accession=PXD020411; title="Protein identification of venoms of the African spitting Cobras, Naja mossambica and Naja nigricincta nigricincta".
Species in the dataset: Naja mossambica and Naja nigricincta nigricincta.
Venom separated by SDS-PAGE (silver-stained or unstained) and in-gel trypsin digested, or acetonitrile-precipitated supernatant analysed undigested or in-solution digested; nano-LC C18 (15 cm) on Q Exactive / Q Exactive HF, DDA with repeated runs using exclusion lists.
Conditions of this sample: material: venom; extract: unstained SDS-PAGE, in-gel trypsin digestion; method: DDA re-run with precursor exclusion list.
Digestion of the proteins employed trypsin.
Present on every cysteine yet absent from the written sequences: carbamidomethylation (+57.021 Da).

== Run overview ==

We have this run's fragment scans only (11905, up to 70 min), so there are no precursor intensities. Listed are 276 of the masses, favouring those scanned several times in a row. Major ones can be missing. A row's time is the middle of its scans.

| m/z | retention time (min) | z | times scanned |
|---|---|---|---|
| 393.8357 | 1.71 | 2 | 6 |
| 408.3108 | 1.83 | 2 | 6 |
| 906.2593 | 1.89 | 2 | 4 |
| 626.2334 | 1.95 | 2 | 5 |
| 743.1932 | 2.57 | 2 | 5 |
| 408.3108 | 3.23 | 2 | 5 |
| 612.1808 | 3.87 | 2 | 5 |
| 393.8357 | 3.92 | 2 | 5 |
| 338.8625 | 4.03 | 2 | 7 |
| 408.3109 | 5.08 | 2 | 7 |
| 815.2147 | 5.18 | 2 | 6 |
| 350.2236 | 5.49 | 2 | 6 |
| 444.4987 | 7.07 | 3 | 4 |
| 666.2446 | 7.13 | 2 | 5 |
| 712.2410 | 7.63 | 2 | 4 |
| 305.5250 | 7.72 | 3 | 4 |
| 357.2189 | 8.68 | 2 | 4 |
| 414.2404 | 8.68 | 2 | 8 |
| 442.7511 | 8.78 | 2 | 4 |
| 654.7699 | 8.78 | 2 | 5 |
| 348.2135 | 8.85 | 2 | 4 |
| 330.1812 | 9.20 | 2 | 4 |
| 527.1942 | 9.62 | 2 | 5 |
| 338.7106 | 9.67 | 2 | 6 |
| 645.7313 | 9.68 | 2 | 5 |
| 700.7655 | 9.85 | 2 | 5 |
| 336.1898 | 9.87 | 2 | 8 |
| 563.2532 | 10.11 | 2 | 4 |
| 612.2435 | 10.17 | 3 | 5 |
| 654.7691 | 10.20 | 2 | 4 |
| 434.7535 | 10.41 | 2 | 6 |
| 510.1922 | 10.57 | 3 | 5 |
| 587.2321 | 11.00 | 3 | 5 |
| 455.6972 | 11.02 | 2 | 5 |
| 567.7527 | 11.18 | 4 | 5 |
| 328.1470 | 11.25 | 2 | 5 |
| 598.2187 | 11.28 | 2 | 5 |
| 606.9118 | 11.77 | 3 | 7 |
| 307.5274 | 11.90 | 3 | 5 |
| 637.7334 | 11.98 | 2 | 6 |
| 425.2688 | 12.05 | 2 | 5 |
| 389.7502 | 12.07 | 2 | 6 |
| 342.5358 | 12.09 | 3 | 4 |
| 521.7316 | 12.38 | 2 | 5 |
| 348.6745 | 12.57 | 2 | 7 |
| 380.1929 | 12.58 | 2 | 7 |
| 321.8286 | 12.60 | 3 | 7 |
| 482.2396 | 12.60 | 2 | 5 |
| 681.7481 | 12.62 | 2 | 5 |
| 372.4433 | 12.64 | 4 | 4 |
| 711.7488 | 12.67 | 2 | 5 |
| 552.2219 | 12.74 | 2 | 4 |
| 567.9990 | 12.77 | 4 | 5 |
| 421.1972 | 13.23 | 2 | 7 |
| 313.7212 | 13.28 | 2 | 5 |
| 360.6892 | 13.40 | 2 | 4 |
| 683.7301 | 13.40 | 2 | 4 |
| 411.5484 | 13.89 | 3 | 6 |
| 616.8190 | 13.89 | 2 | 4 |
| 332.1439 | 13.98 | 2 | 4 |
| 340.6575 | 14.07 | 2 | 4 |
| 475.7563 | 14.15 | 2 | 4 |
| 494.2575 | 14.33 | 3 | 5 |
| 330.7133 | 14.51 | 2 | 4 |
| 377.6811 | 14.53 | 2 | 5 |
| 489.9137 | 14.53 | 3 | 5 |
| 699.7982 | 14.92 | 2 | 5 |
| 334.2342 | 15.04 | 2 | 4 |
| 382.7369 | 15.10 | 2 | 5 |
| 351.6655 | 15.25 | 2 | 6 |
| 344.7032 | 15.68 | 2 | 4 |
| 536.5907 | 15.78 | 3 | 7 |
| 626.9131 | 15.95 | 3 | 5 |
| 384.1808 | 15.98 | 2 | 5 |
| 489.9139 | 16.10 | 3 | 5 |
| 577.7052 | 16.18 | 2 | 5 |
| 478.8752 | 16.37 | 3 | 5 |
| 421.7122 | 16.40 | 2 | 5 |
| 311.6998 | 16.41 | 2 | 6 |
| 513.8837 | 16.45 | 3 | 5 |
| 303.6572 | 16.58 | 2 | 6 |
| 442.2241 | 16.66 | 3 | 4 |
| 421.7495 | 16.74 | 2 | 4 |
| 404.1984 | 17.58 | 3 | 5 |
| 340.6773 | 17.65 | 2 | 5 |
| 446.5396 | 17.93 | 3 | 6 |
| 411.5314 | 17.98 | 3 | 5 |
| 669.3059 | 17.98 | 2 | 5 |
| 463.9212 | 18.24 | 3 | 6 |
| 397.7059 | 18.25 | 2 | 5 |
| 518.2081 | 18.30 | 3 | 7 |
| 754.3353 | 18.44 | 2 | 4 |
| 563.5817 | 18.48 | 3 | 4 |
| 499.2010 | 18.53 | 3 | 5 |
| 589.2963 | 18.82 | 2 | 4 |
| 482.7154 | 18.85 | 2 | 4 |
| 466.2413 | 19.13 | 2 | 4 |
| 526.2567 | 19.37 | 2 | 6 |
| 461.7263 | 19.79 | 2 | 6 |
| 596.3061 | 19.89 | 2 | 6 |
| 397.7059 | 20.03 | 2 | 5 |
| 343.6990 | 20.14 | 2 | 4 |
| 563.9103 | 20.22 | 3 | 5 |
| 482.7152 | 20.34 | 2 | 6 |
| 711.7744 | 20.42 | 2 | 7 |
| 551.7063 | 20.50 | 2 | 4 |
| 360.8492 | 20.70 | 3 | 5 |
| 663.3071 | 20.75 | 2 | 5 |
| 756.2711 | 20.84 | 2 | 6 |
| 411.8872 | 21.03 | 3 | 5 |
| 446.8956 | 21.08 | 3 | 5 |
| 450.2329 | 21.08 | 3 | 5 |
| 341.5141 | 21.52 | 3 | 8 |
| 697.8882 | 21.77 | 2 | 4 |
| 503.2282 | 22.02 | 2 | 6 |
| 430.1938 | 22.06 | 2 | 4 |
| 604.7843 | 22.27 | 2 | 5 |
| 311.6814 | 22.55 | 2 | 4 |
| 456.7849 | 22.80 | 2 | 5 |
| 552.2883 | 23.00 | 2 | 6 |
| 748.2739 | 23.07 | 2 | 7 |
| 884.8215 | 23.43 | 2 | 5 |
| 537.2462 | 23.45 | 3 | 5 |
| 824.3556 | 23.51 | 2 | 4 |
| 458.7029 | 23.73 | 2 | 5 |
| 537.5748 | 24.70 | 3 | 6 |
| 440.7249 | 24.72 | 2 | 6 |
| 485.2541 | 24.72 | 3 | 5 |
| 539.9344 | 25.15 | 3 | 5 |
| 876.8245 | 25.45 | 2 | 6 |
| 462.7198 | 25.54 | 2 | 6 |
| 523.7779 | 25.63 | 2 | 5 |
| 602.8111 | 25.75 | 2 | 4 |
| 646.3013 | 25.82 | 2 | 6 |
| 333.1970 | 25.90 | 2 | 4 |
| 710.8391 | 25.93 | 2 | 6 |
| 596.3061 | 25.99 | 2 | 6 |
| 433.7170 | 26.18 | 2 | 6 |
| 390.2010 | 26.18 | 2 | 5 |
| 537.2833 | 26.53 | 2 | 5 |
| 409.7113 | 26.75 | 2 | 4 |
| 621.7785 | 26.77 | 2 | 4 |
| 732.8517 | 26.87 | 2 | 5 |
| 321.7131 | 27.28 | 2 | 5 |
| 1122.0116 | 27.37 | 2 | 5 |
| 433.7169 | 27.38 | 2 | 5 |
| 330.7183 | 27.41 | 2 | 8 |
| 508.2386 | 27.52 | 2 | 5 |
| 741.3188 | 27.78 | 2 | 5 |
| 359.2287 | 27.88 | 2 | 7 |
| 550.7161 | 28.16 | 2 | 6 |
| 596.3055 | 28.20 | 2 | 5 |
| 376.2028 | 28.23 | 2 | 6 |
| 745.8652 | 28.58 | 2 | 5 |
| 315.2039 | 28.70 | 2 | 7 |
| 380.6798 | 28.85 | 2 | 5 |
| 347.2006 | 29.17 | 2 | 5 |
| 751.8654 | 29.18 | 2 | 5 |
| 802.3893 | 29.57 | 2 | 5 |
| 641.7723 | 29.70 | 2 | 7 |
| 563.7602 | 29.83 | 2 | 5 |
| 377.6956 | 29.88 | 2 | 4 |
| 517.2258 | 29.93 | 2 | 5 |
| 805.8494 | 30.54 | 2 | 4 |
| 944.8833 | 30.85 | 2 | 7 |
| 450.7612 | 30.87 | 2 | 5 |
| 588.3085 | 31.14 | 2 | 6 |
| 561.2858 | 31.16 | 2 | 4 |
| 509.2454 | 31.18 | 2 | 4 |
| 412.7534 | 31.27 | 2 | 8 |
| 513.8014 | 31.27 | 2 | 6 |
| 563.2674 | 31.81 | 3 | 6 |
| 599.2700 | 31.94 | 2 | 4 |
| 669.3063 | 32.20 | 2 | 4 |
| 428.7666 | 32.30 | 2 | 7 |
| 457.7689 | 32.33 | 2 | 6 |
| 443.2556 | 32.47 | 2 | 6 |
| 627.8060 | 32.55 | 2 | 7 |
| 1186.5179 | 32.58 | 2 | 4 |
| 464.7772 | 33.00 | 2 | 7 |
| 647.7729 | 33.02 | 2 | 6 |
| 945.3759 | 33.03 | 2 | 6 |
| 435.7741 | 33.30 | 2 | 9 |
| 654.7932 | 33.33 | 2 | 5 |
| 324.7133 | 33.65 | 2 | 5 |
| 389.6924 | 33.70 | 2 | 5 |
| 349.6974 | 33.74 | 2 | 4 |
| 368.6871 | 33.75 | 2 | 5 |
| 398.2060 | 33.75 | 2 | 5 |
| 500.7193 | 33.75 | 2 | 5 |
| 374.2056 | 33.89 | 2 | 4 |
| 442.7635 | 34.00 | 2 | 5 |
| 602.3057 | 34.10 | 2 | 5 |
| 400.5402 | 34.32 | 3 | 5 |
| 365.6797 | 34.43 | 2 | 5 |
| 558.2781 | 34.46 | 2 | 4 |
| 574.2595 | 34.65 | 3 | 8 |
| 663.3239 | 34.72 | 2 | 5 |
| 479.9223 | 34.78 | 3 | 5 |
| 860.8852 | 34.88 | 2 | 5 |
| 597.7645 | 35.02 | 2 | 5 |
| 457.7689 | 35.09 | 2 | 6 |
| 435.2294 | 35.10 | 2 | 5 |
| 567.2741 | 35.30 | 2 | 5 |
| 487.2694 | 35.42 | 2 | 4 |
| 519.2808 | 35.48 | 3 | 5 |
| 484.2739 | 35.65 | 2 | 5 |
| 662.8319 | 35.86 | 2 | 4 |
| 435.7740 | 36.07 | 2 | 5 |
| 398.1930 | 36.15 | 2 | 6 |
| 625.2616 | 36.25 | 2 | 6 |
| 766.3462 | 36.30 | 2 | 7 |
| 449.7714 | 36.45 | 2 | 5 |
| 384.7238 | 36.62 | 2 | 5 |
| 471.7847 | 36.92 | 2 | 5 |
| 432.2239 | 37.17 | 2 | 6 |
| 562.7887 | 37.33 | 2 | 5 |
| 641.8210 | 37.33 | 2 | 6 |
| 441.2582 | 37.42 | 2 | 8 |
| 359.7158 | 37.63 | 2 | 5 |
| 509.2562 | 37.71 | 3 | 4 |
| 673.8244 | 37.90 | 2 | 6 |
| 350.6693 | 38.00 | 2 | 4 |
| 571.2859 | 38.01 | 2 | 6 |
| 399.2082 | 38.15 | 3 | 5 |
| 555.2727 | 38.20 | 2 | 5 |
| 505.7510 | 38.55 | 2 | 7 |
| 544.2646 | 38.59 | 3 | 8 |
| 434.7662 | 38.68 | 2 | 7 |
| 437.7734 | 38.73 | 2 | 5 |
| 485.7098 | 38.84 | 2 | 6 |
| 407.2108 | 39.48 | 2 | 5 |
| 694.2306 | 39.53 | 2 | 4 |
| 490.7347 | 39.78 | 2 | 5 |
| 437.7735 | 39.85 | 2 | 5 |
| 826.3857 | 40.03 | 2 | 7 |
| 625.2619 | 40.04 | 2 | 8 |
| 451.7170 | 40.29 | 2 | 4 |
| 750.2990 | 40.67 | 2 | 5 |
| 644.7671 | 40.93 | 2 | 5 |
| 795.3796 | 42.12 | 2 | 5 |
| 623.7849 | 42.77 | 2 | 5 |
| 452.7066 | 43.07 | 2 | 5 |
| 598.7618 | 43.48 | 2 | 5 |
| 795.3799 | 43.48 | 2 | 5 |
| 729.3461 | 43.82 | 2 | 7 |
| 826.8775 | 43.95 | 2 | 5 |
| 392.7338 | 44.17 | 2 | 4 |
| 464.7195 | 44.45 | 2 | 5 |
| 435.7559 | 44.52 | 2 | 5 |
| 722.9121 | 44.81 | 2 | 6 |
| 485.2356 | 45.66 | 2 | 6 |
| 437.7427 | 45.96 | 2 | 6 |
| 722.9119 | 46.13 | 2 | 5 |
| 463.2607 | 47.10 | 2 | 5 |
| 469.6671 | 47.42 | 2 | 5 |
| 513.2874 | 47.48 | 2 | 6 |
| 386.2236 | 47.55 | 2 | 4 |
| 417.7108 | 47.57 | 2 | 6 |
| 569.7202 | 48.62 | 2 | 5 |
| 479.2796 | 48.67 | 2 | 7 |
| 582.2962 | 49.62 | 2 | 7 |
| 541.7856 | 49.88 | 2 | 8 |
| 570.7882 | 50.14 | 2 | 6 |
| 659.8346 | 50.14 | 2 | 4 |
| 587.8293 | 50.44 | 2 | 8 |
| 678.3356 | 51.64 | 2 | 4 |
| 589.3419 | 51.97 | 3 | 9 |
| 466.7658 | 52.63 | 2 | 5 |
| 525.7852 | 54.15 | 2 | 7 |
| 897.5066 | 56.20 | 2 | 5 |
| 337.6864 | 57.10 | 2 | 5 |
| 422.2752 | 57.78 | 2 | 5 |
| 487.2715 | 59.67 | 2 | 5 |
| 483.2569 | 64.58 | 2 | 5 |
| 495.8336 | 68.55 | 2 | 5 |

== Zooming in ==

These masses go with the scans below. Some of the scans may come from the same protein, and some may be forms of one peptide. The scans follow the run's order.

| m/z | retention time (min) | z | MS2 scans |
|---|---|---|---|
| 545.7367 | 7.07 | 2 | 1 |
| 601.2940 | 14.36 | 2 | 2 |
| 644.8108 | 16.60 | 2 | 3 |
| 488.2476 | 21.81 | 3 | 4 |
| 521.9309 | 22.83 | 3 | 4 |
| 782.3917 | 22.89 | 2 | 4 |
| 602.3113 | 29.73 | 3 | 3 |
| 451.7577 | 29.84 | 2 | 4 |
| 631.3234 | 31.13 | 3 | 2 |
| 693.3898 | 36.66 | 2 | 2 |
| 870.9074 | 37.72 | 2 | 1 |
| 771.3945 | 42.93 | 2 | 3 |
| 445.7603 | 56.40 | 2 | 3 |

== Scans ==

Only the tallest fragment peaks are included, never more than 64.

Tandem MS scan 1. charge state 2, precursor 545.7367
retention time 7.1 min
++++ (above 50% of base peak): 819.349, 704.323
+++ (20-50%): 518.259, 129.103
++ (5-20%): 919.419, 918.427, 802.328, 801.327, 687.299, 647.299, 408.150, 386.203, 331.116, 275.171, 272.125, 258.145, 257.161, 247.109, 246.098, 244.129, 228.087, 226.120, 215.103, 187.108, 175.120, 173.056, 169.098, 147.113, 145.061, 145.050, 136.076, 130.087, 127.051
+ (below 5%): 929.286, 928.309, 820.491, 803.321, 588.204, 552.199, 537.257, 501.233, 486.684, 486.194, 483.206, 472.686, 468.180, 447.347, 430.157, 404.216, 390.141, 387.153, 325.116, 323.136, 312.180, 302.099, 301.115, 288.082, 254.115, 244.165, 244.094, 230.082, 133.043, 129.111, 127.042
Proposed sequence: GDVN[Deamidated]GENEQK
Certainty: 99%
From: Glutathione peroxidase (A0A8C6XYH4, Naja naja)
Fragment matches:
y_1 +K 147.113
y_2 +Q 275.171
y_3 +E 404.216
y_4 +N 518.259
y_5 +E 647.299
y_6 +G 704.323
y_7 +N[Deamidated] 819.349
y_8 +V 918.427
b_2 +GD 173.056
b_3 +V 272.125
b_4 +N[Deamidated] 387.153
y_1-H2O 129.103
y_1-NH3 130.087
y_2-H2O 257.161
y_2-NH3 258.145
y_3-H2O 386.203
y_4-NH3 501.233
y_6-NH3 687.299
y_7-NH3 802.328
b_3-H2O 254.115
a_2 145.061
a_3 244.129
internal DV-CO 187.108
internal DV 215.103
internal EN 244.094
internal GEN 301.115
internal N[Deamidated]GE 302.099
internal GENE 430.157

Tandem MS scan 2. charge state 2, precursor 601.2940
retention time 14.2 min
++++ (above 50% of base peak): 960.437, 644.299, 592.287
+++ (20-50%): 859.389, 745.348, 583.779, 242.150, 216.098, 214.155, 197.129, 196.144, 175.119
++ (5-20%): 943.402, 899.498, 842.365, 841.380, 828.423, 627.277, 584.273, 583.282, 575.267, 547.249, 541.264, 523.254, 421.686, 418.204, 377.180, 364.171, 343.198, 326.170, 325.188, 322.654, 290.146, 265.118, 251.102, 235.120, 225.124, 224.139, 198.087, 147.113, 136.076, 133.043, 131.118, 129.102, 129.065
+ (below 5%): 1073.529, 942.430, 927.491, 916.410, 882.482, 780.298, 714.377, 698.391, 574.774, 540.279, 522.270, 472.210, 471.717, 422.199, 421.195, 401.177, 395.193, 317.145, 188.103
Proposed sequence: QLTNTPEQDR
Certainty: 99%
From: Snake venom metalloproteinase-disintegrin-like mocarhagin (Q10749, Naja mossambica)
Fragment matches:
y_1 +R 175.119
y_2 +D 290.146
y_3 +Q 418.204
y_4 +E 547.249
y_5 +P 644.299
y_5 2+ 322.654
y_6 +T 745.348
y_7 +N 859.389
y_8 +T 960.437
y_9 +L 1073.529
b_2 +QL 242.150
b_3 +T 343.198
y_3-NH3 401.177
y_5-NH3 627.277
y_6-H2O 2+ 364.171
y_7-H2O 841.380
y_7-NH3 842.365
y_7-H2O 2+ 421.195
y_7-NH3 2+ 421.686
y_8-H2O 942.430
y_8-NH3 943.402
y_8-H2O 2+ 471.717
y_8-NH3 2+ 472.210
b_2-H2O 224.139
b_2-NH3 225.124
b_3-H2O 325.188
b_3-NH3 326.170
b_5-H2O 540.279
b_5-NH3 541.264
a_2 214.155
parent-H2O 2+ 592.287
internal TN-CO 188.103
internal TN-H2O 198.087
internal TN 216.098
internal TNT 317.145

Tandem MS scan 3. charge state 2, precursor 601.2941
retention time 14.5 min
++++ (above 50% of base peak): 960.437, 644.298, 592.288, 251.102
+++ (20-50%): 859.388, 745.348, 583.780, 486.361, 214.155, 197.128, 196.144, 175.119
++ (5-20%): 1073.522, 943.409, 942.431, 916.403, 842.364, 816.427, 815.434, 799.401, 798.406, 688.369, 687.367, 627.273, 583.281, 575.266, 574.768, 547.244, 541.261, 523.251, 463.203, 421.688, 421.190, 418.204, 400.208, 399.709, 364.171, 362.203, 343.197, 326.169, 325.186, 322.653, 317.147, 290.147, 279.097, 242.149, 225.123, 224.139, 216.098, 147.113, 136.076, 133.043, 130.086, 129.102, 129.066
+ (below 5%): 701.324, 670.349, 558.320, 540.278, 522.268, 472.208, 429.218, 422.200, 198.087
Same precursor as scan 2 and at about the same time. Shared peaks include that scan's y_3, y_4, y_5, y_5 2+, y_6, y_7, y_8 and y_9.
Proposed sequence: QLTNTPEQDR
Certainty: 99%
From: Snake venom metalloproteinase-disintegrin-like mocarhagin (Q10749, Naja mossambica)
Fragment matches:
y_1 +R 175.119
y_2 +D 290.147
y_3 +Q 418.204
y_4 +E 547.244
y_5 +P 644.298
y_5 2+ 322.653
y_6 +T 745.348
y_7 +N 859.388
y_8 +T 960.437
y_9 +L 1073.522
b_2 +QL 242.149
b_3 +T 343.197
y_5-NH3 627.273
y_6-H2O 2+ 364.171
y_7-NH3 842.364
y_7-H2O 2+ 421.190
y_7-NH3 2+ 421.688
y_8-H2O 942.431
y_8-NH3 943.409
y_8-NH3 2+ 472.208
b_2-H2O 224.139
b_2-NH3 225.123
b_3-H2O 325.186
b_3-NH3 326.169
b_5-H2O 540.278
b_5-NH3 541.261
a_2 214.155
parent-H2O 2+ 592.288
internal TN-H2O 198.087
internal TN 216.098
internal TNT 317.147

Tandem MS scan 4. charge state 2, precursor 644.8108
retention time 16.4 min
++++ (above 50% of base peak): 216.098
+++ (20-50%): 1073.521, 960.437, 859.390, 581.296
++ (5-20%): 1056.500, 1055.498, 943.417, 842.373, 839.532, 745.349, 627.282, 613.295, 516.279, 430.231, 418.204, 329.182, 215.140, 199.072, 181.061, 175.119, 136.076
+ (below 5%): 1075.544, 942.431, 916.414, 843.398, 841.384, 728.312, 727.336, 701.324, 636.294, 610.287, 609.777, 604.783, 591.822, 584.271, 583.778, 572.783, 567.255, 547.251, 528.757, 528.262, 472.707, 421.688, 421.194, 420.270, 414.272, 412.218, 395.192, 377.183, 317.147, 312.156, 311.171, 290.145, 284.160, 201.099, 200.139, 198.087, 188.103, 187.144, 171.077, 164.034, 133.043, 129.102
Against scan 3, the neutral mass is about 87.03 Da heavier. The peaks in common include scan 3's y_1, y_2, y_3, y_4, y_6, y_7, y_8 and y_9. Shifted by that mass: that scan's b_2 to 329.182 (b_3 here), b_3 to 430.231 (b_4 here).
Proposed sequence: SQLTNTPEQDR
Certainty: 99%
From: Snake venom metalloproteinase-disintegrin-like mocarhagin (Q10749, Naja mossambica)
Fragment matches:
y_1 +R 175.119
y_2 +D 290.145
y_3 +Q 418.204
y_4 +E 547.251
y_6 +TP 745.349
y_7 +N 859.390
y_8 +T 960.437
y_9 +L 1073.521
b_2 +SQ 216.098
b_3 +L 329.182
b_4 +T 430.231
y_6-H2O 727.336
y_7-H2O 841.384
y_7-H2O 2+ 421.194
y_7-NH3 2+ 421.688
y_8-H2O 942.431
y_8-NH3 943.417
y_9-NH3 1056.500
y_9-H2O 2+ 528.262
y_9-NH3 2+ 528.757
b_2-H2O 198.087
b_2-NH3 199.072
b_3-H2O 311.171
b_3-NH3 312.156
b_4-H2O 412.218
a_2 188.103
parent-NH3 2+ 636.294
internal LT-CO 187.144
internal LT 215.140
internal TNT 317.147

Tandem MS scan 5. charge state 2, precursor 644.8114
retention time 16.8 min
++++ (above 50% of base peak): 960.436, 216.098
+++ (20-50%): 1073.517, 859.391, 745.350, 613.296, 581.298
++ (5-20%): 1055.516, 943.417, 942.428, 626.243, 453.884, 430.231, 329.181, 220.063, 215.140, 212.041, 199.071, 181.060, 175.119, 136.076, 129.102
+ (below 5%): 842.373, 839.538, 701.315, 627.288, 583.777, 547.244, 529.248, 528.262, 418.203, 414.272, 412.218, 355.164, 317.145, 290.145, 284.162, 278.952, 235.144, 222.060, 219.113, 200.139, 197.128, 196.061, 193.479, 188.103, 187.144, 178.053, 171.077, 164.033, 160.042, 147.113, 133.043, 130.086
Same precursor as scan 4 and at about the same time. Shared peaks include scan 4's y_1, y_2, y_3, y_4, y_6, y_7, y_8 and y_9.
Proposed sequence: SQLTNTPEQDR
Certainty: 99%
From: Snake venom metalloproteinase-disintegrin-like mocarhagin (Q10749, Naja mossambica)
Fragment matches:
y_1 +R 175.119
y_2 +D 290.145
y_3 +Q 418.203
y_4 +E 547.244
y_6 +TP 745.350
y_7 +N 859.391
y_8 +T 960.436
y_9 +L 1073.517
b_2 +SQ 216.098
b_3 +L 329.181
b_4 +T 430.231
y_7-NH3 842.373
y_8-H2O 942.428
y_8-NH3 943.417
y_9-H2O 1055.516
y_9-H2O 2+ 528.262
b_2-NH3 199.071
b_4-H2O 412.218
a_2 188.103
internal LT-CO 187.144
internal LT-H2O 197.128
internal LT 215.140
internal TNT 317.145

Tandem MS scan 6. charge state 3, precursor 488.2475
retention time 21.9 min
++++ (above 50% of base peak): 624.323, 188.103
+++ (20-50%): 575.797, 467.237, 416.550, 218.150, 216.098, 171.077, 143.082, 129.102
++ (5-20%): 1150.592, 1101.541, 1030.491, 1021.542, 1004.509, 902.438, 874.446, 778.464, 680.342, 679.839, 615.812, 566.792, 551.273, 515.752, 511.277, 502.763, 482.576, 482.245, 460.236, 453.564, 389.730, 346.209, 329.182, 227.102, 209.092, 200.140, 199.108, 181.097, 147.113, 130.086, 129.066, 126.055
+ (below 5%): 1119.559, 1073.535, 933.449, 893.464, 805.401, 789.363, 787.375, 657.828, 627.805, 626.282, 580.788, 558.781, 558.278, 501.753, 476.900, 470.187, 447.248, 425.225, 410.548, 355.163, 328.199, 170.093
Proposed sequence: NTPEQDRYLQAK
Certainty: 99%
From: Snake venom metalloproteinase-disintegrin-like mocarhagin (Q10749, Naja mossambica)
Fragment matches:
y_1 +K 147.113
y_2 +A 218.150
y_3 +Q 346.209
y_6 +RYL 778.464
y_6 2+ 389.730
y_7 2+ +D 447.248
y_8 +Q 1021.542
y_8 2+ 511.277
y_9 +E 1150.592
y_9 2+ 575.797
y_10 2+ +P 624.323
y_10 3+ 416.550
b_2 +NT 216.098
y_1-H2O 129.102
y_1-NH3 130.086
y_2-H2O 200.140
y_3-H2O 328.199
y_3-NH3 329.182
y_8-NH3 1004.509
y_8-NH3 2+ 502.763
y_9-H2O 2+ 566.792
y_10-NH3 2+ 615.812
a_2 188.103
parent-H2O 3+ 482.245
parent-NH3 3+ 482.576
internal TP-H2O 181.097
internal TP 199.108
internal PE-H2O 209.092
internal PE 227.102
internal PEQ 355.163
internal PEQD 470.187

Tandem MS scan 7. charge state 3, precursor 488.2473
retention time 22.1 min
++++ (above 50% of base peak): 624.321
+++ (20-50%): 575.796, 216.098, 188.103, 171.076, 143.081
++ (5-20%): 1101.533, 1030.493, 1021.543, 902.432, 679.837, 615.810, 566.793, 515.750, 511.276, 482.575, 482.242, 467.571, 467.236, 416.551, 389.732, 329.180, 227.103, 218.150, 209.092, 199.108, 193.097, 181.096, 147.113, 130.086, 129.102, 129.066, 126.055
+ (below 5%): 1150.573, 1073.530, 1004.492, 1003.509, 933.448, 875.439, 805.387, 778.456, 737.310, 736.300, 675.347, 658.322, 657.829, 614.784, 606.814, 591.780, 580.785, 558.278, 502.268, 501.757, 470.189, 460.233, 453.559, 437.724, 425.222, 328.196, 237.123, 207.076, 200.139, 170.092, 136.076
The same precursor as scan 6 and at about the same time. Shared peaks include scan 6's y_2, y_6, y_6 2+, y_8, y_8 2+, y_9 2+, y_10 2+ and y_10 3+.
Proposed sequence: NTPEQDRYLQAK
Certainty: 99%
From: Snake venom metalloproteinase-disintegrin-like mocarhagin (Q10749, Naja mossambica)
Fragment matches:
y_1 +K 147.113
y_2 +A 218.150
y_6 778.456
y_6 2+ 389.732
y_8 +QD 1021.543
y_8 2+ 511.276
y_9 2+ +E 575.796
y_10 2+ +P 624.321
y_10 3+ 416.551
b_2 +NT 216.098
y_1-H2O 129.102
y_1-NH3 130.086
y_2-H2O 200.139
y_3-H2O 328.196
y_3-NH3 329.180
y_8-H2O 2+ 502.268
y_9-H2O 2+ 566.793
y_10-NH3 2+ 615.810
b_10-NH3 2+ 614.784
a_2 188.103
parent-H2O 3+ 482.242
parent-NH3 3+ 482.575
internal TP-H2O 181.096
internal TP 199.108
internal PE-H2O 209.092
internal PE 227.103
internal PEQD 470.189
imm. Y 136.076

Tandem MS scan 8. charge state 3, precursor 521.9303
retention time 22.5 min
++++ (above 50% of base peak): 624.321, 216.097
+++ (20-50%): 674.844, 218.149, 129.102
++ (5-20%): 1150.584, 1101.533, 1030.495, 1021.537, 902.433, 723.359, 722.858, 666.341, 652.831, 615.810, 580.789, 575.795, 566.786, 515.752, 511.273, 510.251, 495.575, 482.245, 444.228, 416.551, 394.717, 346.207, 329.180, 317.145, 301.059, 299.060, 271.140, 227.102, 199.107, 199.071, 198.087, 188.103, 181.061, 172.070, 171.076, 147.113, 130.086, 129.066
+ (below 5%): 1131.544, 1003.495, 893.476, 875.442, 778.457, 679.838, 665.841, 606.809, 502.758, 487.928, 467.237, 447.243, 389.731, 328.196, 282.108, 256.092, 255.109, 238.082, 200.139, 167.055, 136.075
Relative to scan 6, the neutral mass is about 101.05 Da heavier. Recurring here: scan 6's y_6 2+, y_7 2+, y_8, y_8 2+, y_9, y_9 2+, y_10 2+ and y_10 3+. Moved by the same mass: scan 6's b_2 to 317.145 (b_3 here).
Proposed sequence: TNTPEQDRYLQAK
Certainty: 99%
From: Snake venom metalloproteinase-disintegrin-like mocarhagin (Q10749, Naja mossambica)
Fragment matches:
y_1 +K 147.113
y_2 +A 218.149
y_3 +Q 346.207
y_6 +RYL 778.457
y_6 2+ 389.731
y_7 +D 893.476
y_7 2+ 447.243
y_8 +Q 1021.537
y_8 2+ 511.273
y_9 +E 1150.584
y_9 2+ 575.795
y_10 2+ +P 624.321
y_10 3+ 416.551
y_11 2+ +T 674.844
b_2 +TN 216.097
b_3 +T 317.145
y_1-H2O 129.102
y_1-NH3 130.086
y_2-H2O 200.139
y_3-H2O 328.196
y_3-NH3 329.180
y_8-NH3 2+ 502.758
y_9-H2O 2+ 566.786
y_10-NH3 2+ 615.810
y_11-H2O 2+ 665.841
y_12-H2O 2+ 722.858
y_12-NH3 2+ 723.359
b_2-H2O 198.087
b_2-NH3 199.071
a_2 188.103
internal TP 199.107
internal PE 227.102
imm. Y 136.075
y_11-H2O 2+ isotope 666.341

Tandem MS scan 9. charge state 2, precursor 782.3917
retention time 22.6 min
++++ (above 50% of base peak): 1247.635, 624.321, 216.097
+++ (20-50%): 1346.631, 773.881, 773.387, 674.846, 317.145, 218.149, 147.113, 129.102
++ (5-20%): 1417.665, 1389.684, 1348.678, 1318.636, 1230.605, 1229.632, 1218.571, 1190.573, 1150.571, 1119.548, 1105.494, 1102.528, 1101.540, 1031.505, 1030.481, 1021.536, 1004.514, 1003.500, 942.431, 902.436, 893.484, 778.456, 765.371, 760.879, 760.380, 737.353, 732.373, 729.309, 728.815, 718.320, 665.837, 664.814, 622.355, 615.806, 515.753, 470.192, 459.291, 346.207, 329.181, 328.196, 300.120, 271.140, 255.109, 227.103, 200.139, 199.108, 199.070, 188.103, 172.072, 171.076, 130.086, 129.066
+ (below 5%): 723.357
Same neutral mass as scan 8, in a different charge state and at about the same time. Shared peaks include that scan's y_1, y_2, y_3, y_6, y_7, y_8, y_10 2+ and y_11 2+.
Proposed sequence: TNTPEQDRYLQAK
Certainty: 99%
From: Snake venom metalloproteinase-disintegrin-like mocarhagin (Q10749, Naja mossambica)
Fragment matches:
y_1 +K 147.113
y_2 +A 218.149
y_3 +Q 346.207
y_4 +L 459.291
y_5 +Y 622.355
y_6 +R 778.456
y_7 +D 893.484
y_8 +Q 1021.536
y_10 +PE 1247.635
y_10 2+ 624.321
y_11 +T 1348.678
y_11 2+ 674.846
b_2 +TN 216.097
b_3 +T 317.145
b_8 942.431
b_9 +Y 1105.494
b_10 +L 1218.571
b_11 +Q 1346.631
b_12 +A 1417.665
y_1-H2O 129.102
y_1-NH3 130.086
y_2-H2O 200.139
y_3-H2O 328.196
y_3-NH3 329.181
y_8-NH3 1004.514
y_10-H2O 1229.632
y_10-NH3 1230.605
y_10-NH3 2+ 615.806
y_11-H2O 2+ 665.837
y_12-NH3 2+ 723.357
b_2-NH3 199.070
b_3-NH3 300.120
b_11-H2O 2+ 664.814
a_2 188.103
a_10 1190.573
a_11 1318.636
parent-H2O 2+ 773.387
parent-NH3 2+ 773.881
internal TP 199.108
internal PE 227.103

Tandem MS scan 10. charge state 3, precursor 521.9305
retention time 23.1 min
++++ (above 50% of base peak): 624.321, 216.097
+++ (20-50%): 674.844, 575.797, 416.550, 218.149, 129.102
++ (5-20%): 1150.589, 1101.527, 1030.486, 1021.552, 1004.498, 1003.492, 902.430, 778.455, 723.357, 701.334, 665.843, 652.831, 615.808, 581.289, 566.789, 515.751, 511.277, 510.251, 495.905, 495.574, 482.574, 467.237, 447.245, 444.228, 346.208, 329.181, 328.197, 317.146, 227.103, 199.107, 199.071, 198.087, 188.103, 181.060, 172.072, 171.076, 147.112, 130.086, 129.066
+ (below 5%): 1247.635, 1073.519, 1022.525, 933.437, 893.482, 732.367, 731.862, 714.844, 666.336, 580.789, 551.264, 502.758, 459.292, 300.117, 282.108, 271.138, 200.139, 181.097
Same precursor as scan 8. Shared peaks include scan 8's y_7, y_7 2+, y_8 2+, y_9, y_9 2+, y_10 2+, y_10 3+ and y_11 2+.
Proposed sequence: TNTPEQDRYLQAK
Certainty: 99%
From: Snake venom metalloproteinase-disintegrin-like mocarhagin (Q10749, Naja mossambica)
Fragment matches:
y_1 +K 147.112
y_2 +A 218.149
y_3 +Q 346.208
y_4 +L 459.292
y_6 +RY 778.455
y_7 +D 893.482
y_7 2+ 447.245
y_8 2+ +Q 511.277
y_9 +E 1150.589
y_9 2+ 575.797
y_10 +P 1247.635
y_10 2+ 624.321
y_10 3+ 416.550
y_11 2+ +T 674.844
y_12 2+ +N 731.862
b_2 +TN 216.097
b_3 +T 317.146
y_1-H2O 129.102
y_1-NH3 130.086
y_2-H2O 200.139
y_3-H2O 328.197
y_3-NH3 329.181
y_8-NH3 2+ 502.758
y_9-H2O 2+ 566.789
y_10-NH3 2+ 615.808
y_11-H2O 2+ 665.843
y_11-NH3 2+ 666.336
y_12-NH3 2+ 723.357
b_2-H2O 198.087
b_2-NH3 199.071
b_3-NH3 300.117
a_2 188.103
internal TP-H2O 181.097
internal TP 199.107
internal PE 227.103
y_12 2+ isotope 732.367

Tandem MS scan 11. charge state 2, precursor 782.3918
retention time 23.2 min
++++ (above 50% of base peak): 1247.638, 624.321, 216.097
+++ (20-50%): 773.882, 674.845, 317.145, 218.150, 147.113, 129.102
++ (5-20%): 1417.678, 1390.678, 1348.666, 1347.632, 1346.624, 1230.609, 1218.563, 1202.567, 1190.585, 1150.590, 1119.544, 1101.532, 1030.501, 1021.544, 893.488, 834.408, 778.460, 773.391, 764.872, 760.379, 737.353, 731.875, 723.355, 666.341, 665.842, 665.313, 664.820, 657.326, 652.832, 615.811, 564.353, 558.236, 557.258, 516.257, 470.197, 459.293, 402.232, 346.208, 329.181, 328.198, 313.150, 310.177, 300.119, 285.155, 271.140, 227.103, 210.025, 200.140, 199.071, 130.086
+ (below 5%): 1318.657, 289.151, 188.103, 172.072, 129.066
Same neutral mass as scan 8, at another charge. The peaks in common include scan 8's y_2, y_3, y_6, y_7, y_8, y_9, y_10 2+ and y_11 2+.
Proposed sequence: TNTPEQDRYLQAK
Certainty: 99%
From: Snake venom metalloproteinase-disintegrin-like mocarhagin (Q10749, Naja mossambica)
Fragment matches:
y_1 +K 147.113
y_2 +A 218.150
y_3 +Q 346.208
y_4 +L 459.293
y_6 +RY 778.460
y_7 +D 893.488
y_8 +Q 1021.544
y_9 +E 1150.590
y_10 +P 1247.638
y_10 2+ 624.321
y_11 +T 1348.666
y_11 2+ 674.845
y_12 2+ +N 731.875
b_2 +TN 216.097
b_3 +T 317.145
b_10 1218.563
b_11 +Q 1346.624
b_12 +A 1417.678
y_1-H2O 129.102
y_1-NH3 130.086
y_2-H2O 200.140
y_3-H2O 328.198
y_3-NH3 329.181
y_10-NH3 1230.609
y_10-NH3 2+ 615.811
y_11-H2O 2+ 665.842
y_11-NH3 2+ 666.341
y_12-NH3 2+ 723.355
b_2-NH3 199.071
b_3-NH3 300.119
b_11-H2O 2+ 664.820
b_11-NH3 2+ 665.313
a_2 188.103
a_3 289.151
a_10 1190.585
parent-H2O 2+ 773.391
parent-NH3 2+ 773.882
internal PE 227.103
internal NTP 313.150
b_11 isotope 1347.632

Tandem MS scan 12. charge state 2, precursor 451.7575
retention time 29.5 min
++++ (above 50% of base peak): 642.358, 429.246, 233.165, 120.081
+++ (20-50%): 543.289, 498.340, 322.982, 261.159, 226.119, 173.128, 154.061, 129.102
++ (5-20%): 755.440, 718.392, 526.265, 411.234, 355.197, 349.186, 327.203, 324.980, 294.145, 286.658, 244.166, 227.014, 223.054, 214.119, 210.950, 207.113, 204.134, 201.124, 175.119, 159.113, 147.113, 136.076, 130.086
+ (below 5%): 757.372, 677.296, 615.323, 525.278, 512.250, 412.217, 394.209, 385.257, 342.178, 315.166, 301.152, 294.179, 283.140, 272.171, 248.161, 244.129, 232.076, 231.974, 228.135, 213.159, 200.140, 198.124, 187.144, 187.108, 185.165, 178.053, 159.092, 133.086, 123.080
Proposed sequence: FLVNPQGK
Certainty: 99%
From: Glutathione peroxidase (A0A8C6XYH4, Naja naja)
Fragment matches:
y_1 +K 147.113
y_2 +G 204.134
y_4 +PQ 429.246
y_5 +N 543.289
y_6 +V 642.358
y_7 +L 755.440
b_2 +FL 261.159
y_1-H2O 129.102
y_1-NH3 130.086
y_2-NH3 187.108
y_3-NH3 315.166
y_4-H2O 411.234
y_4-NH3 412.217
y_5-NH3 526.265
a_2 233.165
internal LV-CO 185.165
internal PQ-CO 198.124
internal LV 213.159
internal VN 214.119
internal PQ 226.119
internal PQG 283.140
internal LVN 327.203
imm. F 120.081

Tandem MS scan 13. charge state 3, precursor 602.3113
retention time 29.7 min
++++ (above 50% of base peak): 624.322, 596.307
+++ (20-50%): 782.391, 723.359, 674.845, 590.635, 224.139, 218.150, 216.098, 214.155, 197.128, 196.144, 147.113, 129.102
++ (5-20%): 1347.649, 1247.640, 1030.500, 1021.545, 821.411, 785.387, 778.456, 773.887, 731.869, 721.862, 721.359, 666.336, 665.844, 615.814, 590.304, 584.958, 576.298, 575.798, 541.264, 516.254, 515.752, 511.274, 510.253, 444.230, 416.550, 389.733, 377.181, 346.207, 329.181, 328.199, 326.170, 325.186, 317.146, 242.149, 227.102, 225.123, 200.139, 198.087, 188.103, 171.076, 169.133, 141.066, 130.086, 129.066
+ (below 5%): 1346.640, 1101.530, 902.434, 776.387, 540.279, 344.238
Relative to scan 10, this peptide measures about 241.14 Da heavier. Shared peaks include that scan's y_3, y_6, y_8 2+, y_9 2+, y_10, y_10 2+, y_11 2+ and y_12 2+.
Proposed sequence: QLTNTPEQDRYLQAK
Certainty: 99%
From: Snake venom metalloproteinase-disintegrin-like mocarhagin (Q10749, Naja mossambica)
Fragment matches:
y_1 +K 147.113
y_2 +A 218.150
y_3 +Q 346.207
y_6 +RYL 778.456
y_6 2+ 389.733
y_8 +QD 1021.545
y_8 2+ 511.274
y_9 2+ +E 575.798
y_10 +P 1247.640
y_10 2+ 624.322
y_11 2+ +T 674.845
y_12 2+ +N 731.869
y_13 2+ +T 782.391
b_2 +QL 242.149
b_11 1346.640
y_1-H2O 129.102
y_1-NH3 130.086
y_2-H2O 200.139
y_3-H2O 328.199
y_3-NH3 329.181
y_10-NH3 2+ 615.814
y_11-H2O 2+ 665.844
y_11-NH3 2+ 666.336
y_12-NH3 2+ 723.359
b_2-H2O 224.139
b_2-NH3 225.123
b_3-H2O 325.186
b_3-NH3 326.170
b_5-H2O 540.279
b_5-NH3 541.264
b_12-H2O 2+ 721.359
b_13-H2O 2+ 785.387
a_2 214.155
parent-H2O 3+ 596.307
internal TN-CO 188.103
internal TN-H2O 198.087
internal TN 216.098
internal PE 227.102
internal TNT 317.146
y_9 2+ isotope 576.298
b_12-H2O 2+ isotope 721.862
b_11 isotope 1347.649

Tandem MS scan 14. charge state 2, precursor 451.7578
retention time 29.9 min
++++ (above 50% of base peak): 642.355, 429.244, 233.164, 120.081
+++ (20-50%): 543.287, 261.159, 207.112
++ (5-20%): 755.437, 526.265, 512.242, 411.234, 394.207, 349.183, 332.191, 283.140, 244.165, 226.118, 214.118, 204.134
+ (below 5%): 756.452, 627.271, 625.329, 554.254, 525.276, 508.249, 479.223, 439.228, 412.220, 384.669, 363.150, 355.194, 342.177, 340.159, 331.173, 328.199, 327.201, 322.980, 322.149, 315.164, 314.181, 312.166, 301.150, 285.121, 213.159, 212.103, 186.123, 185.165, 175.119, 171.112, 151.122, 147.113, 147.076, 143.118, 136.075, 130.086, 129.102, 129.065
Same precursor as scan 12 and at about the same time. Recurring here: that scan's b_2, y_1, y_2, y_4, y_5, y_6 and y_7.
Proposed sequence: FLVNPQGK
Certainty: 99%
From: Glutathione peroxidase (A0A8C6XYH4, Naja naja)
Fragment matches:
y_1 +K 147.113
y_2 +G 204.134
y_3 +Q 332.191
y_4 +P 429.244
y_5 +N 543.287
y_6 +V 642.355
y_7 +L 755.437
b_2 +FL 261.159
y_1-H2O 129.102
y_1-NH3 130.086
y_2-H2O 186.123
y_3-H2O 314.181
y_3-NH3 315.164
y_4-H2O 411.234
y_4-NH3 412.220
y_5-NH3 526.265
y_6-NH3 625.329
a_2 233.164
internal LV-CO 185.165
internal NP 212.103
internal LV 213.159
internal VN 214.118
internal PQ 226.118
internal PQG 283.140
internal LVN 327.201
internal NPQ 340.159
internal VNPQ 439.228
imm. F 120.081

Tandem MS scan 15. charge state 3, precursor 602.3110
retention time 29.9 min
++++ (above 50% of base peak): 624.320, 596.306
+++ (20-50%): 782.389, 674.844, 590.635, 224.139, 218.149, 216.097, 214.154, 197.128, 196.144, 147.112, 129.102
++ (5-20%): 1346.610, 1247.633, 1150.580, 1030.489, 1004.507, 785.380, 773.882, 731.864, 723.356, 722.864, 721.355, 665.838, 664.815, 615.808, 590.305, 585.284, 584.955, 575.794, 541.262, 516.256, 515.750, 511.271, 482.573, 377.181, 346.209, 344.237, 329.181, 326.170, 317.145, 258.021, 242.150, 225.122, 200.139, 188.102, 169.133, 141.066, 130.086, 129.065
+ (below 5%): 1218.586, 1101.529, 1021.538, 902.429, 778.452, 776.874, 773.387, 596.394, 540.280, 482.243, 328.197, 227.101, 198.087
Same precursor as scan 13 and at about the same time. The peaks in common include that scan's y_8, y_8 2+, y_9 2+, y_10, y_10 2+, y_11 2+, y_12 2+ and y_13 2+.
Proposed sequence: QLTNTPEQDRYLQAK
Certainty: 99%
From: Snake venom metalloproteinase-disintegrin-like mocarhagin (Q10749, Naja mossambica)
Fragment matches:
y_1 +K 147.112
y_2 +A 218.149
y_3 +Q 346.209
y_6 +RYL 778.452
y_8 +QD 1021.538
y_8 2+ 511.271
y_9 +E 1150.580
y_9 2+ 575.794
y_10 +P 1247.633
y_10 2+ 624.320
y_11 2+ +T 674.844
y_12 2+ +N 731.864
y_13 2+ +T 782.389
b_2 +QL 242.150
y_1-H2O 129.102
y_1-NH3 130.086
y_2-H2O 200.139
y_3-H2O 328.197
y_3-NH3 329.181
y_8-NH3 1004.507
y_10-NH3 2+ 615.808
y_11-H2O 2+ 665.838
y_12-H2O 2+ 722.864
y_12-NH3 2+ 723.356
y_13-H2O 2+ 773.387
y_13-NH3 2+ 773.882
b_2-H2O 224.139
b_2-NH3 225.122
b_3-NH3 326.170
b_5-H2O 540.280
b_5-NH3 541.262
b_11-H2O 2+ 664.815
b_12-H2O 2+ 721.355
b_13-H2O 2+ 785.380
a_2 214.154
parent-H2O 3+ 596.306
internal TN-CO 188.102
internal TN-H2O 198.087
internal TN 216.097
internal PE 227.101
internal TNT 317.145

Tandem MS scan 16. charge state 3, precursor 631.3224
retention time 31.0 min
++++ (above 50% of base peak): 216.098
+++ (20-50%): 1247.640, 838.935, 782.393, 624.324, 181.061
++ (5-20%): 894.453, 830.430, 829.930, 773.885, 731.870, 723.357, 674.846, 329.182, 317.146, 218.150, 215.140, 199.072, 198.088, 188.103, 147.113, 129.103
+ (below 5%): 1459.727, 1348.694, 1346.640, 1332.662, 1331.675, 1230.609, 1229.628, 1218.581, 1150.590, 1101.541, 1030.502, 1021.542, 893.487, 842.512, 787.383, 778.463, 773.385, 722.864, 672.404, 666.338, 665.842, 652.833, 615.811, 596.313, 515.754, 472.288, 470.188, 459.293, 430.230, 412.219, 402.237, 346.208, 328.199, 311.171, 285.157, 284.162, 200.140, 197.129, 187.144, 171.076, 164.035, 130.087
Against scan 13, the neutral mass is about 87.03 Da heavier. The peaks in common include scan 13's y_3, y_6, y_8, y_10, y_10 2+, y_11 2+, y_12 2+ and y_13 2+. Shifted by that mass: that scan's b_2 to 329.182 (b_3 here).
Proposed sequence: SQLTNTPEQDRYLQAK
Certainty: 99%
From: Snake venom metalloproteinase-disintegrin-like mocarhagin (Q10749, Naja mossambica)
Fragment matches:
y_1 +K 147.113
y_2 +A 218.150
y_3 +Q 346.208
y_4 +L 459.293
y_6 +RY 778.463
y_7 +D 893.487
y_8 +Q 1021.542
y_9 +E 1150.590
y_10 +P 1247.640
y_10 2+ 624.324
y_11 +T 1348.694
y_11 2+ 674.846
y_12 2+ +N 731.870
y_13 2+ +T 782.393
y_14 2+ +L 838.935
b_2 +SQ 216.098
b_3 +L 329.182
b_4 +T 430.230
b_13 2+ 773.885
y_1-H2O 129.103
y_1-NH3 130.087
y_2-H2O 200.140
y_3-H2O 328.199
y_10-H2O 1229.628
y_10-NH3 1230.609
y_10-NH3 2+ 615.811
y_11-H2O 2+ 665.842
y_11-NH3 2+ 666.338
y_12-H2O 2+ 722.864
y_12-NH3 2+ 723.357
y_13-H2O 2+ 773.385
y_14-H2O 2+ 829.930
y_14-NH3 2+ 830.430
y_15-NH3 2+ 894.453
b_2-H2O 198.088
b_2-NH3 199.072
b_3-H2O 311.171
b_4-H2O 412.219
a_2 188.103
a_4 402.237
internal LT-CO 187.144
internal LT-H2O 197.129
internal LT 215.140
internal TNT 317.146
internal PEQD 470.188

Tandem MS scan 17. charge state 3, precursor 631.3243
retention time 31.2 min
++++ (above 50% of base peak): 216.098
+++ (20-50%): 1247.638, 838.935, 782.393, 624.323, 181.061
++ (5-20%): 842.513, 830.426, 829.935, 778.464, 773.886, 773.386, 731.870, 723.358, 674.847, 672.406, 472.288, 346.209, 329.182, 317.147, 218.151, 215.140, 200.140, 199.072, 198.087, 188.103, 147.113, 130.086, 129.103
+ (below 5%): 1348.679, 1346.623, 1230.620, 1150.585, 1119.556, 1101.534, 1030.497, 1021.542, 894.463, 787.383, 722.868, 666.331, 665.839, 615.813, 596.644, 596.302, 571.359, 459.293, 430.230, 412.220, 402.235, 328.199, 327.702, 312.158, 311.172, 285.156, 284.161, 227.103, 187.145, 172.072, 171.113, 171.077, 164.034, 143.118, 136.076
The same precursor as scan 16 and at about the same time. The peaks in common include that scan's y_9, y_10, y_10 2+, y_11, y_11 2+, y_12 2+, y_13 2+ and y_14 2+.
Proposed sequence: SQLTNTPEQDRYLQAK
Certainty: 99%
From: Snake venom metalloproteinase-disintegrin-like mocarhagin (Q10749, Naja mossambica)
Fragment matches:
y_1 +K 147.113
y_2 +A 218.151
y_3 +Q 346.209
y_4 +L 459.293
y_6 +RY 778.464
y_8 +QD 1021.542
y_9 +E 1150.585
y_10 +P 1247.638
y_10 2+ 624.323
y_11 +T 1348.679
y_11 2+ 674.847
y_12 2+ +N 731.870
y_13 2+ +T 782.393
y_14 2+ +L 838.935
b_2 +SQ 216.098
b_3 +L 329.182
b_4 +T 430.230
b_13 2+ 773.886
y_1-H2O 129.103
y_1-NH3 130.086
y_2-H2O 200.140
y_3-H2O 328.199
y_10-NH3 1230.620
y_10-NH3 2+ 615.813
y_11-H2O 2+ 665.839
y_11-NH3 2+ 666.331
y_12-H2O 2+ 722.868
y_12-NH3 2+ 723.358
y_13-H2O 2+ 773.386
y_14-H2O 2+ 829.935
y_14-NH3 2+ 830.426
b_2-H2O 198.087
b_2-NH3 199.072
b_3-H2O 311.172
b_3-NH3 312.158
b_4-H2O 412.220
a_2 188.103
a_4 402.235
internal LT-CO 187.145
internal LT 215.140
internal PE 227.103
internal TNT 317.147
imm. Y 136.076

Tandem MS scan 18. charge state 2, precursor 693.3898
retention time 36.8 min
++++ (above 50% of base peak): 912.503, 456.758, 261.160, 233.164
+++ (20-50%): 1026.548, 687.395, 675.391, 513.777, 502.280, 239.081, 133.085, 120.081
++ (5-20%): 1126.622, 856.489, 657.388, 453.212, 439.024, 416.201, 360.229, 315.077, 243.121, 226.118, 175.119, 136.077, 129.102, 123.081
Relative to scan 14, the neutral mass is about 483.26 Da heavier. Shared peaks include that scan's b_2. Shifted by that mass: that scan's y_2 to 687.395 (y_6 here), y_4 to 912.503 (y_8 here), y_5 to 1026.548 (y_9 here).
Proposed sequence: FLVNPQGKPVMR
Certainty: 99%
From: Glutathione peroxidase (A0A8C6XYH4, Naja naja)
Fragment matches:
y_1 +R 175.119
y_4 +PVM 502.280
y_6 +GK 687.395
y_8 +PQ 912.503
y_8 2+ 456.758
y_9 +N 1026.548
y_9 2+ 513.777
b_2 +FL 261.160
b_3 +V 360.229
a_2 233.164
internal PQ 226.118
imm. F 120.081

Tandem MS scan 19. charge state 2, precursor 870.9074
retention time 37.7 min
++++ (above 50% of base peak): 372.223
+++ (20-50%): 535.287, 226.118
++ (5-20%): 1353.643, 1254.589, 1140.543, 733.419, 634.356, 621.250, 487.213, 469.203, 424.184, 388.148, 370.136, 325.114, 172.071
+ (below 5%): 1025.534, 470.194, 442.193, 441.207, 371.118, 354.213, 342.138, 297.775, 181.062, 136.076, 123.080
Proposed sequence: ESGNVNDYEVVYPQK
Certainty: 99%
From: Snake venom metalloproteinase-disintegrin-like mocarhagin (Q10749, Naja mossambica)
Fragment matches:
y_3 +PQK 372.223
y_4 +Y 535.287
y_5 +V 634.356
y_6 +V 733.419
y_8 +YE 1025.534
y_9 +D 1140.543
y_10 +N 1254.589
y_11 +V 1353.643
b_4 388.148
b_5 +V 487.213
y_3-H2O 354.213
b_4-H2O 370.136
b_4-NH3 371.118
b_5-H2O 469.203
b_5-NH3 470.194
internal GN 172.071
internal PQ 226.118
imm. Y 136.076

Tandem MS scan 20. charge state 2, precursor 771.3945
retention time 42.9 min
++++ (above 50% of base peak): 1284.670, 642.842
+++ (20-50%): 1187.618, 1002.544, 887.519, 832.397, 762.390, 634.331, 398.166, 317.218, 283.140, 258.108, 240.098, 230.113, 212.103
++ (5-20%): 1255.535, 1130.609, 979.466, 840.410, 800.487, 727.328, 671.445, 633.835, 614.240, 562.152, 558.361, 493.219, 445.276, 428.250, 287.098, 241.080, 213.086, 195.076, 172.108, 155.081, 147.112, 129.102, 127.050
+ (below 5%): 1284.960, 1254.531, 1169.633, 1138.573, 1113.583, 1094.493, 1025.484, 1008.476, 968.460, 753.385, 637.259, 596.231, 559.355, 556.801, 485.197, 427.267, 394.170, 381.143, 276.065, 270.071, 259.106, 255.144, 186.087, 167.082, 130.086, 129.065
Proposed sequence: QEPGQN[Deamidated]SEILQGIK
Certainty: 99%
From: Glutathione peroxidase (A0A8C6XYH4, Naja naja)
Fragment matches:
y_1 +K 147.112
y_3 +GI 317.218
y_4 +Q 445.276
y_5 +L 558.361
y_6 +I 671.445
y_7 +E 800.487
y_8 +S 887.519
y_9 +N[Deamidated] 1002.544
y_10 +Q 1130.609
y_11 +G 1187.618
y_12 +P 1284.670
y_12 2+ 642.842
b_2 +QE 258.108
y_1-H2O 129.102
y_1-NH3 130.086
y_4-H2O 427.267
y_4-NH3 428.250
y_10-NH3 1113.583
y_10-H2O 2+ 556.801
y_12-H2O 2+ 633.835
y_12-NH3 2+ 634.331
b_2-H2O 240.098
b_2-NH3 241.080
b_4-H2O 394.170
b_6-H2O 637.259
a_2 230.113
parent-H2O 2+ 762.390
internal PG 155.081
internal GQ 186.087
internal PGQ 283.140
internal PGQN[Deamidated] 398.166
internal PGQN[Deamidated]S 485.197
internal PGQN[Deamidated]SE 614.240

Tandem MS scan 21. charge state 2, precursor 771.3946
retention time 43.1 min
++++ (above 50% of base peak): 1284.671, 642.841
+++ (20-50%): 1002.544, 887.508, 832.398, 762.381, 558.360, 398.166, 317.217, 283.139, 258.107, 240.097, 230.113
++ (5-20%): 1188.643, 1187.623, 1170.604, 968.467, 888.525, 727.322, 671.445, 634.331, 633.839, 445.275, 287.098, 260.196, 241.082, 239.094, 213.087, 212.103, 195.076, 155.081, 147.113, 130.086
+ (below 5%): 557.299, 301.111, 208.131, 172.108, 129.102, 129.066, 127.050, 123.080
The same precursor as scan 20 and at about the same time. Recurring here: scan 20's y_4, y_5, y_6, y_8, y_9, y_11, y_12 and y_12 2+.
Proposed sequence: QEPGQN[Deamidated]SEILQGIK
Certainty: 99%
From: Glutathione peroxidase (A0A8C6XYH4, Naja naja)
Fragment matches:
y_1 +K 147.113
y_2 +I 260.196
y_3 +G 317.217
y_4 +Q 445.275
y_5 +L 558.360
y_6 +I 671.445
y_8 +SE 887.508
y_9 +N[Deamidated] 1002.544
y_11 +GQ 1187.623
y_12 +P 1284.671
y_12 2+ 642.841
b_2 +QE 258.107
y_1-H2O 129.102
y_1-NH3 130.086
y_11-NH3 1170.604
y_12-H2O 2+ 633.839
y_12-NH3 2+ 634.331
b_2-H2O 240.097
b_2-NH3 241.082
a_2 230.113
parent-H2O 2+ 762.381
internal PG 155.081
internal PGQ 283.139
internal GQN[Deamidated] 301.111
internal PGQN[Deamidated] 398.166

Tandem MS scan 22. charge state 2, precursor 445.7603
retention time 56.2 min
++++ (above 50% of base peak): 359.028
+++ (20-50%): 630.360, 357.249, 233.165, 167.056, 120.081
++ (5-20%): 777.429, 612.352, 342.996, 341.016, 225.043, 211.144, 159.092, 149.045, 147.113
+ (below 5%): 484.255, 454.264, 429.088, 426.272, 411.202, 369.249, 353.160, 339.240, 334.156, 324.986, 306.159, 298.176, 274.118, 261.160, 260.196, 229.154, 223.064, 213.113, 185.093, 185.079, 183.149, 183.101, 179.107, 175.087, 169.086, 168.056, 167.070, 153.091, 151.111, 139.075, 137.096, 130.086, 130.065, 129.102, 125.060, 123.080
Proposed sequence: LFWSPLK
Certainty: 98%
From: Glutathione peroxidase (A0A8C6XYH4, Naja naja)
Fragment matches:
y_1 +K 147.113
y_2 +L 260.196
y_3 +P 357.249
y_5 +WS 630.360
y_6 +F 777.429
b_2 +LF 261.160
y_1-H2O 129.102
y_1-NH3 130.086
y_3-H2O 339.240
y_4-H2O 426.272
y_5-H2O 612.352
a_2 233.165
internal PL-CO 183.149
internal SP 185.093
internal PL 211.144
internal WS 274.118
internal SPL 298.176
internal FW-CO 306.159
internal FW 334.156
internal WSPL 484.255
imm. F 120.081
imm. W 159.092

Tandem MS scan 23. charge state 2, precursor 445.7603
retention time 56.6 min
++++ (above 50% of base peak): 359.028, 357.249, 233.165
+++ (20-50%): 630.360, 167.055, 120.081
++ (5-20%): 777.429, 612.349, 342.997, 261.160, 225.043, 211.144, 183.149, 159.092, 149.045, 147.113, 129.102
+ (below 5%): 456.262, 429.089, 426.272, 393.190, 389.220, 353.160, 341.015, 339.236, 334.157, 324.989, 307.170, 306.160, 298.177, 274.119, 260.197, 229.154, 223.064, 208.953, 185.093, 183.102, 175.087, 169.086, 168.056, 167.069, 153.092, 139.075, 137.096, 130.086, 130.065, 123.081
Same precursor as scan 22 and at about the same time. Shared peaks include scan 22's b_2, y_1, y_2, y_3, y_5 and y_6.
Proposed sequence: LFWSPLK
Certainty: 98%
From: Glutathione peroxidase (A0A8C6XYH4, Naja naja)
Fragment matches:
y_1 +K 147.113
y_2 +L 260.197
y_3 +P 357.249
y_5 +WS 630.360
y_6 +F 777.429
y_6 2+ 389.220
b_2 +LF 261.160
y_1-H2O 129.102
y_1-NH3 130.086
y_3-H2O 339.236
y_4-H2O 426.272
y_5-H2O 612.349
y_5-NH3 2+ 307.170
a_2 233.165
internal PL-CO 183.149
internal SP 185.093
internal PL 211.144
internal WS 274.119
internal SPL 298.177
internal FW-CO 306.160
internal FW 334.157
imm. F 120.081
imm. W 159.092

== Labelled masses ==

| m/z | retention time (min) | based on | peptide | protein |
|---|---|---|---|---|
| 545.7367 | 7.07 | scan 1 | GDVN[Deamidated]GENEQK | Glutathione peroxidase (A0A8C6XYH4) |
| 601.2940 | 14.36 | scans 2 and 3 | QLTNTPEQDR | Snake venom metalloproteinase-disintegrin-like mocarhagin (Q10749) |
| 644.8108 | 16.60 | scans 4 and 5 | SQLTNTPEQDR | Snake venom metalloproteinase-disintegrin-like mocarhagin (Q10749) |
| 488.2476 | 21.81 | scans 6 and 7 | NTPEQDRYLQAK | Snake venom metalloproteinase-disintegrin-like mocarhagin (Q10749) |
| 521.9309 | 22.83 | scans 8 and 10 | TNTPEQDRYLQAK | Snake venom metalloproteinase-disintegrin-like mocarhagin (Q10749) |
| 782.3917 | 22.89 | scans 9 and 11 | TNTPEQDRYLQAK | Snake venom metalloproteinase-disintegrin-like mocarhagin (Q10749) |
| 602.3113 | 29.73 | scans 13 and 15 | QLTNTPEQDRYLQAK | Snake venom metalloproteinase-disintegrin-like mocarhagin (Q10749) |
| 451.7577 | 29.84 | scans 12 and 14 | FLVNPQGK | Glutathione peroxidase (A0A8C6XYH4) |
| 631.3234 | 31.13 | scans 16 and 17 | SQLTNTPEQDRYLQAK | Snake venom metalloproteinase-disintegrin-like mocarhagin (Q10749) |
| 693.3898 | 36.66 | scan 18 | FLVNPQGKPVMR | Glutathione peroxidase (A0A8C6XYH4) |
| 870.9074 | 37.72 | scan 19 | ESGNVNDYEVVYPQK | Snake venom metalloproteinase-disintegrin-like mocarhagin (Q10749) |
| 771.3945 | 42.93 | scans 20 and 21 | QEPGQN[Deamidated]SEILQGIK | Glutathione peroxidase (A0A8C6XYH4) |
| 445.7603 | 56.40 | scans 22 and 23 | LFWSPLK | Glutathione peroxidase (A0A8C6XYH4) |

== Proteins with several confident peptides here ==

- Scans 1, 12, 14, 18, 20, 21, 22 and 23: 5 peptides of Glutathione peroxidase (A0A8C6XYH4, Naja naja). These scans cover residues 94-107, 125-134, 156-162 and 173-184 of its 193 residues.
- Scans 2, 3, 4, 5, 6, 7, 8, 9, 10, 11, 13, 15, 16, 17 and 19: 7 peptides of Snake venom metalloproteinase-disintegrin-like mocarhagin (Q10749, Naja mossambica). These scans cover residues 24-38 and 189-204 of its 609 residues.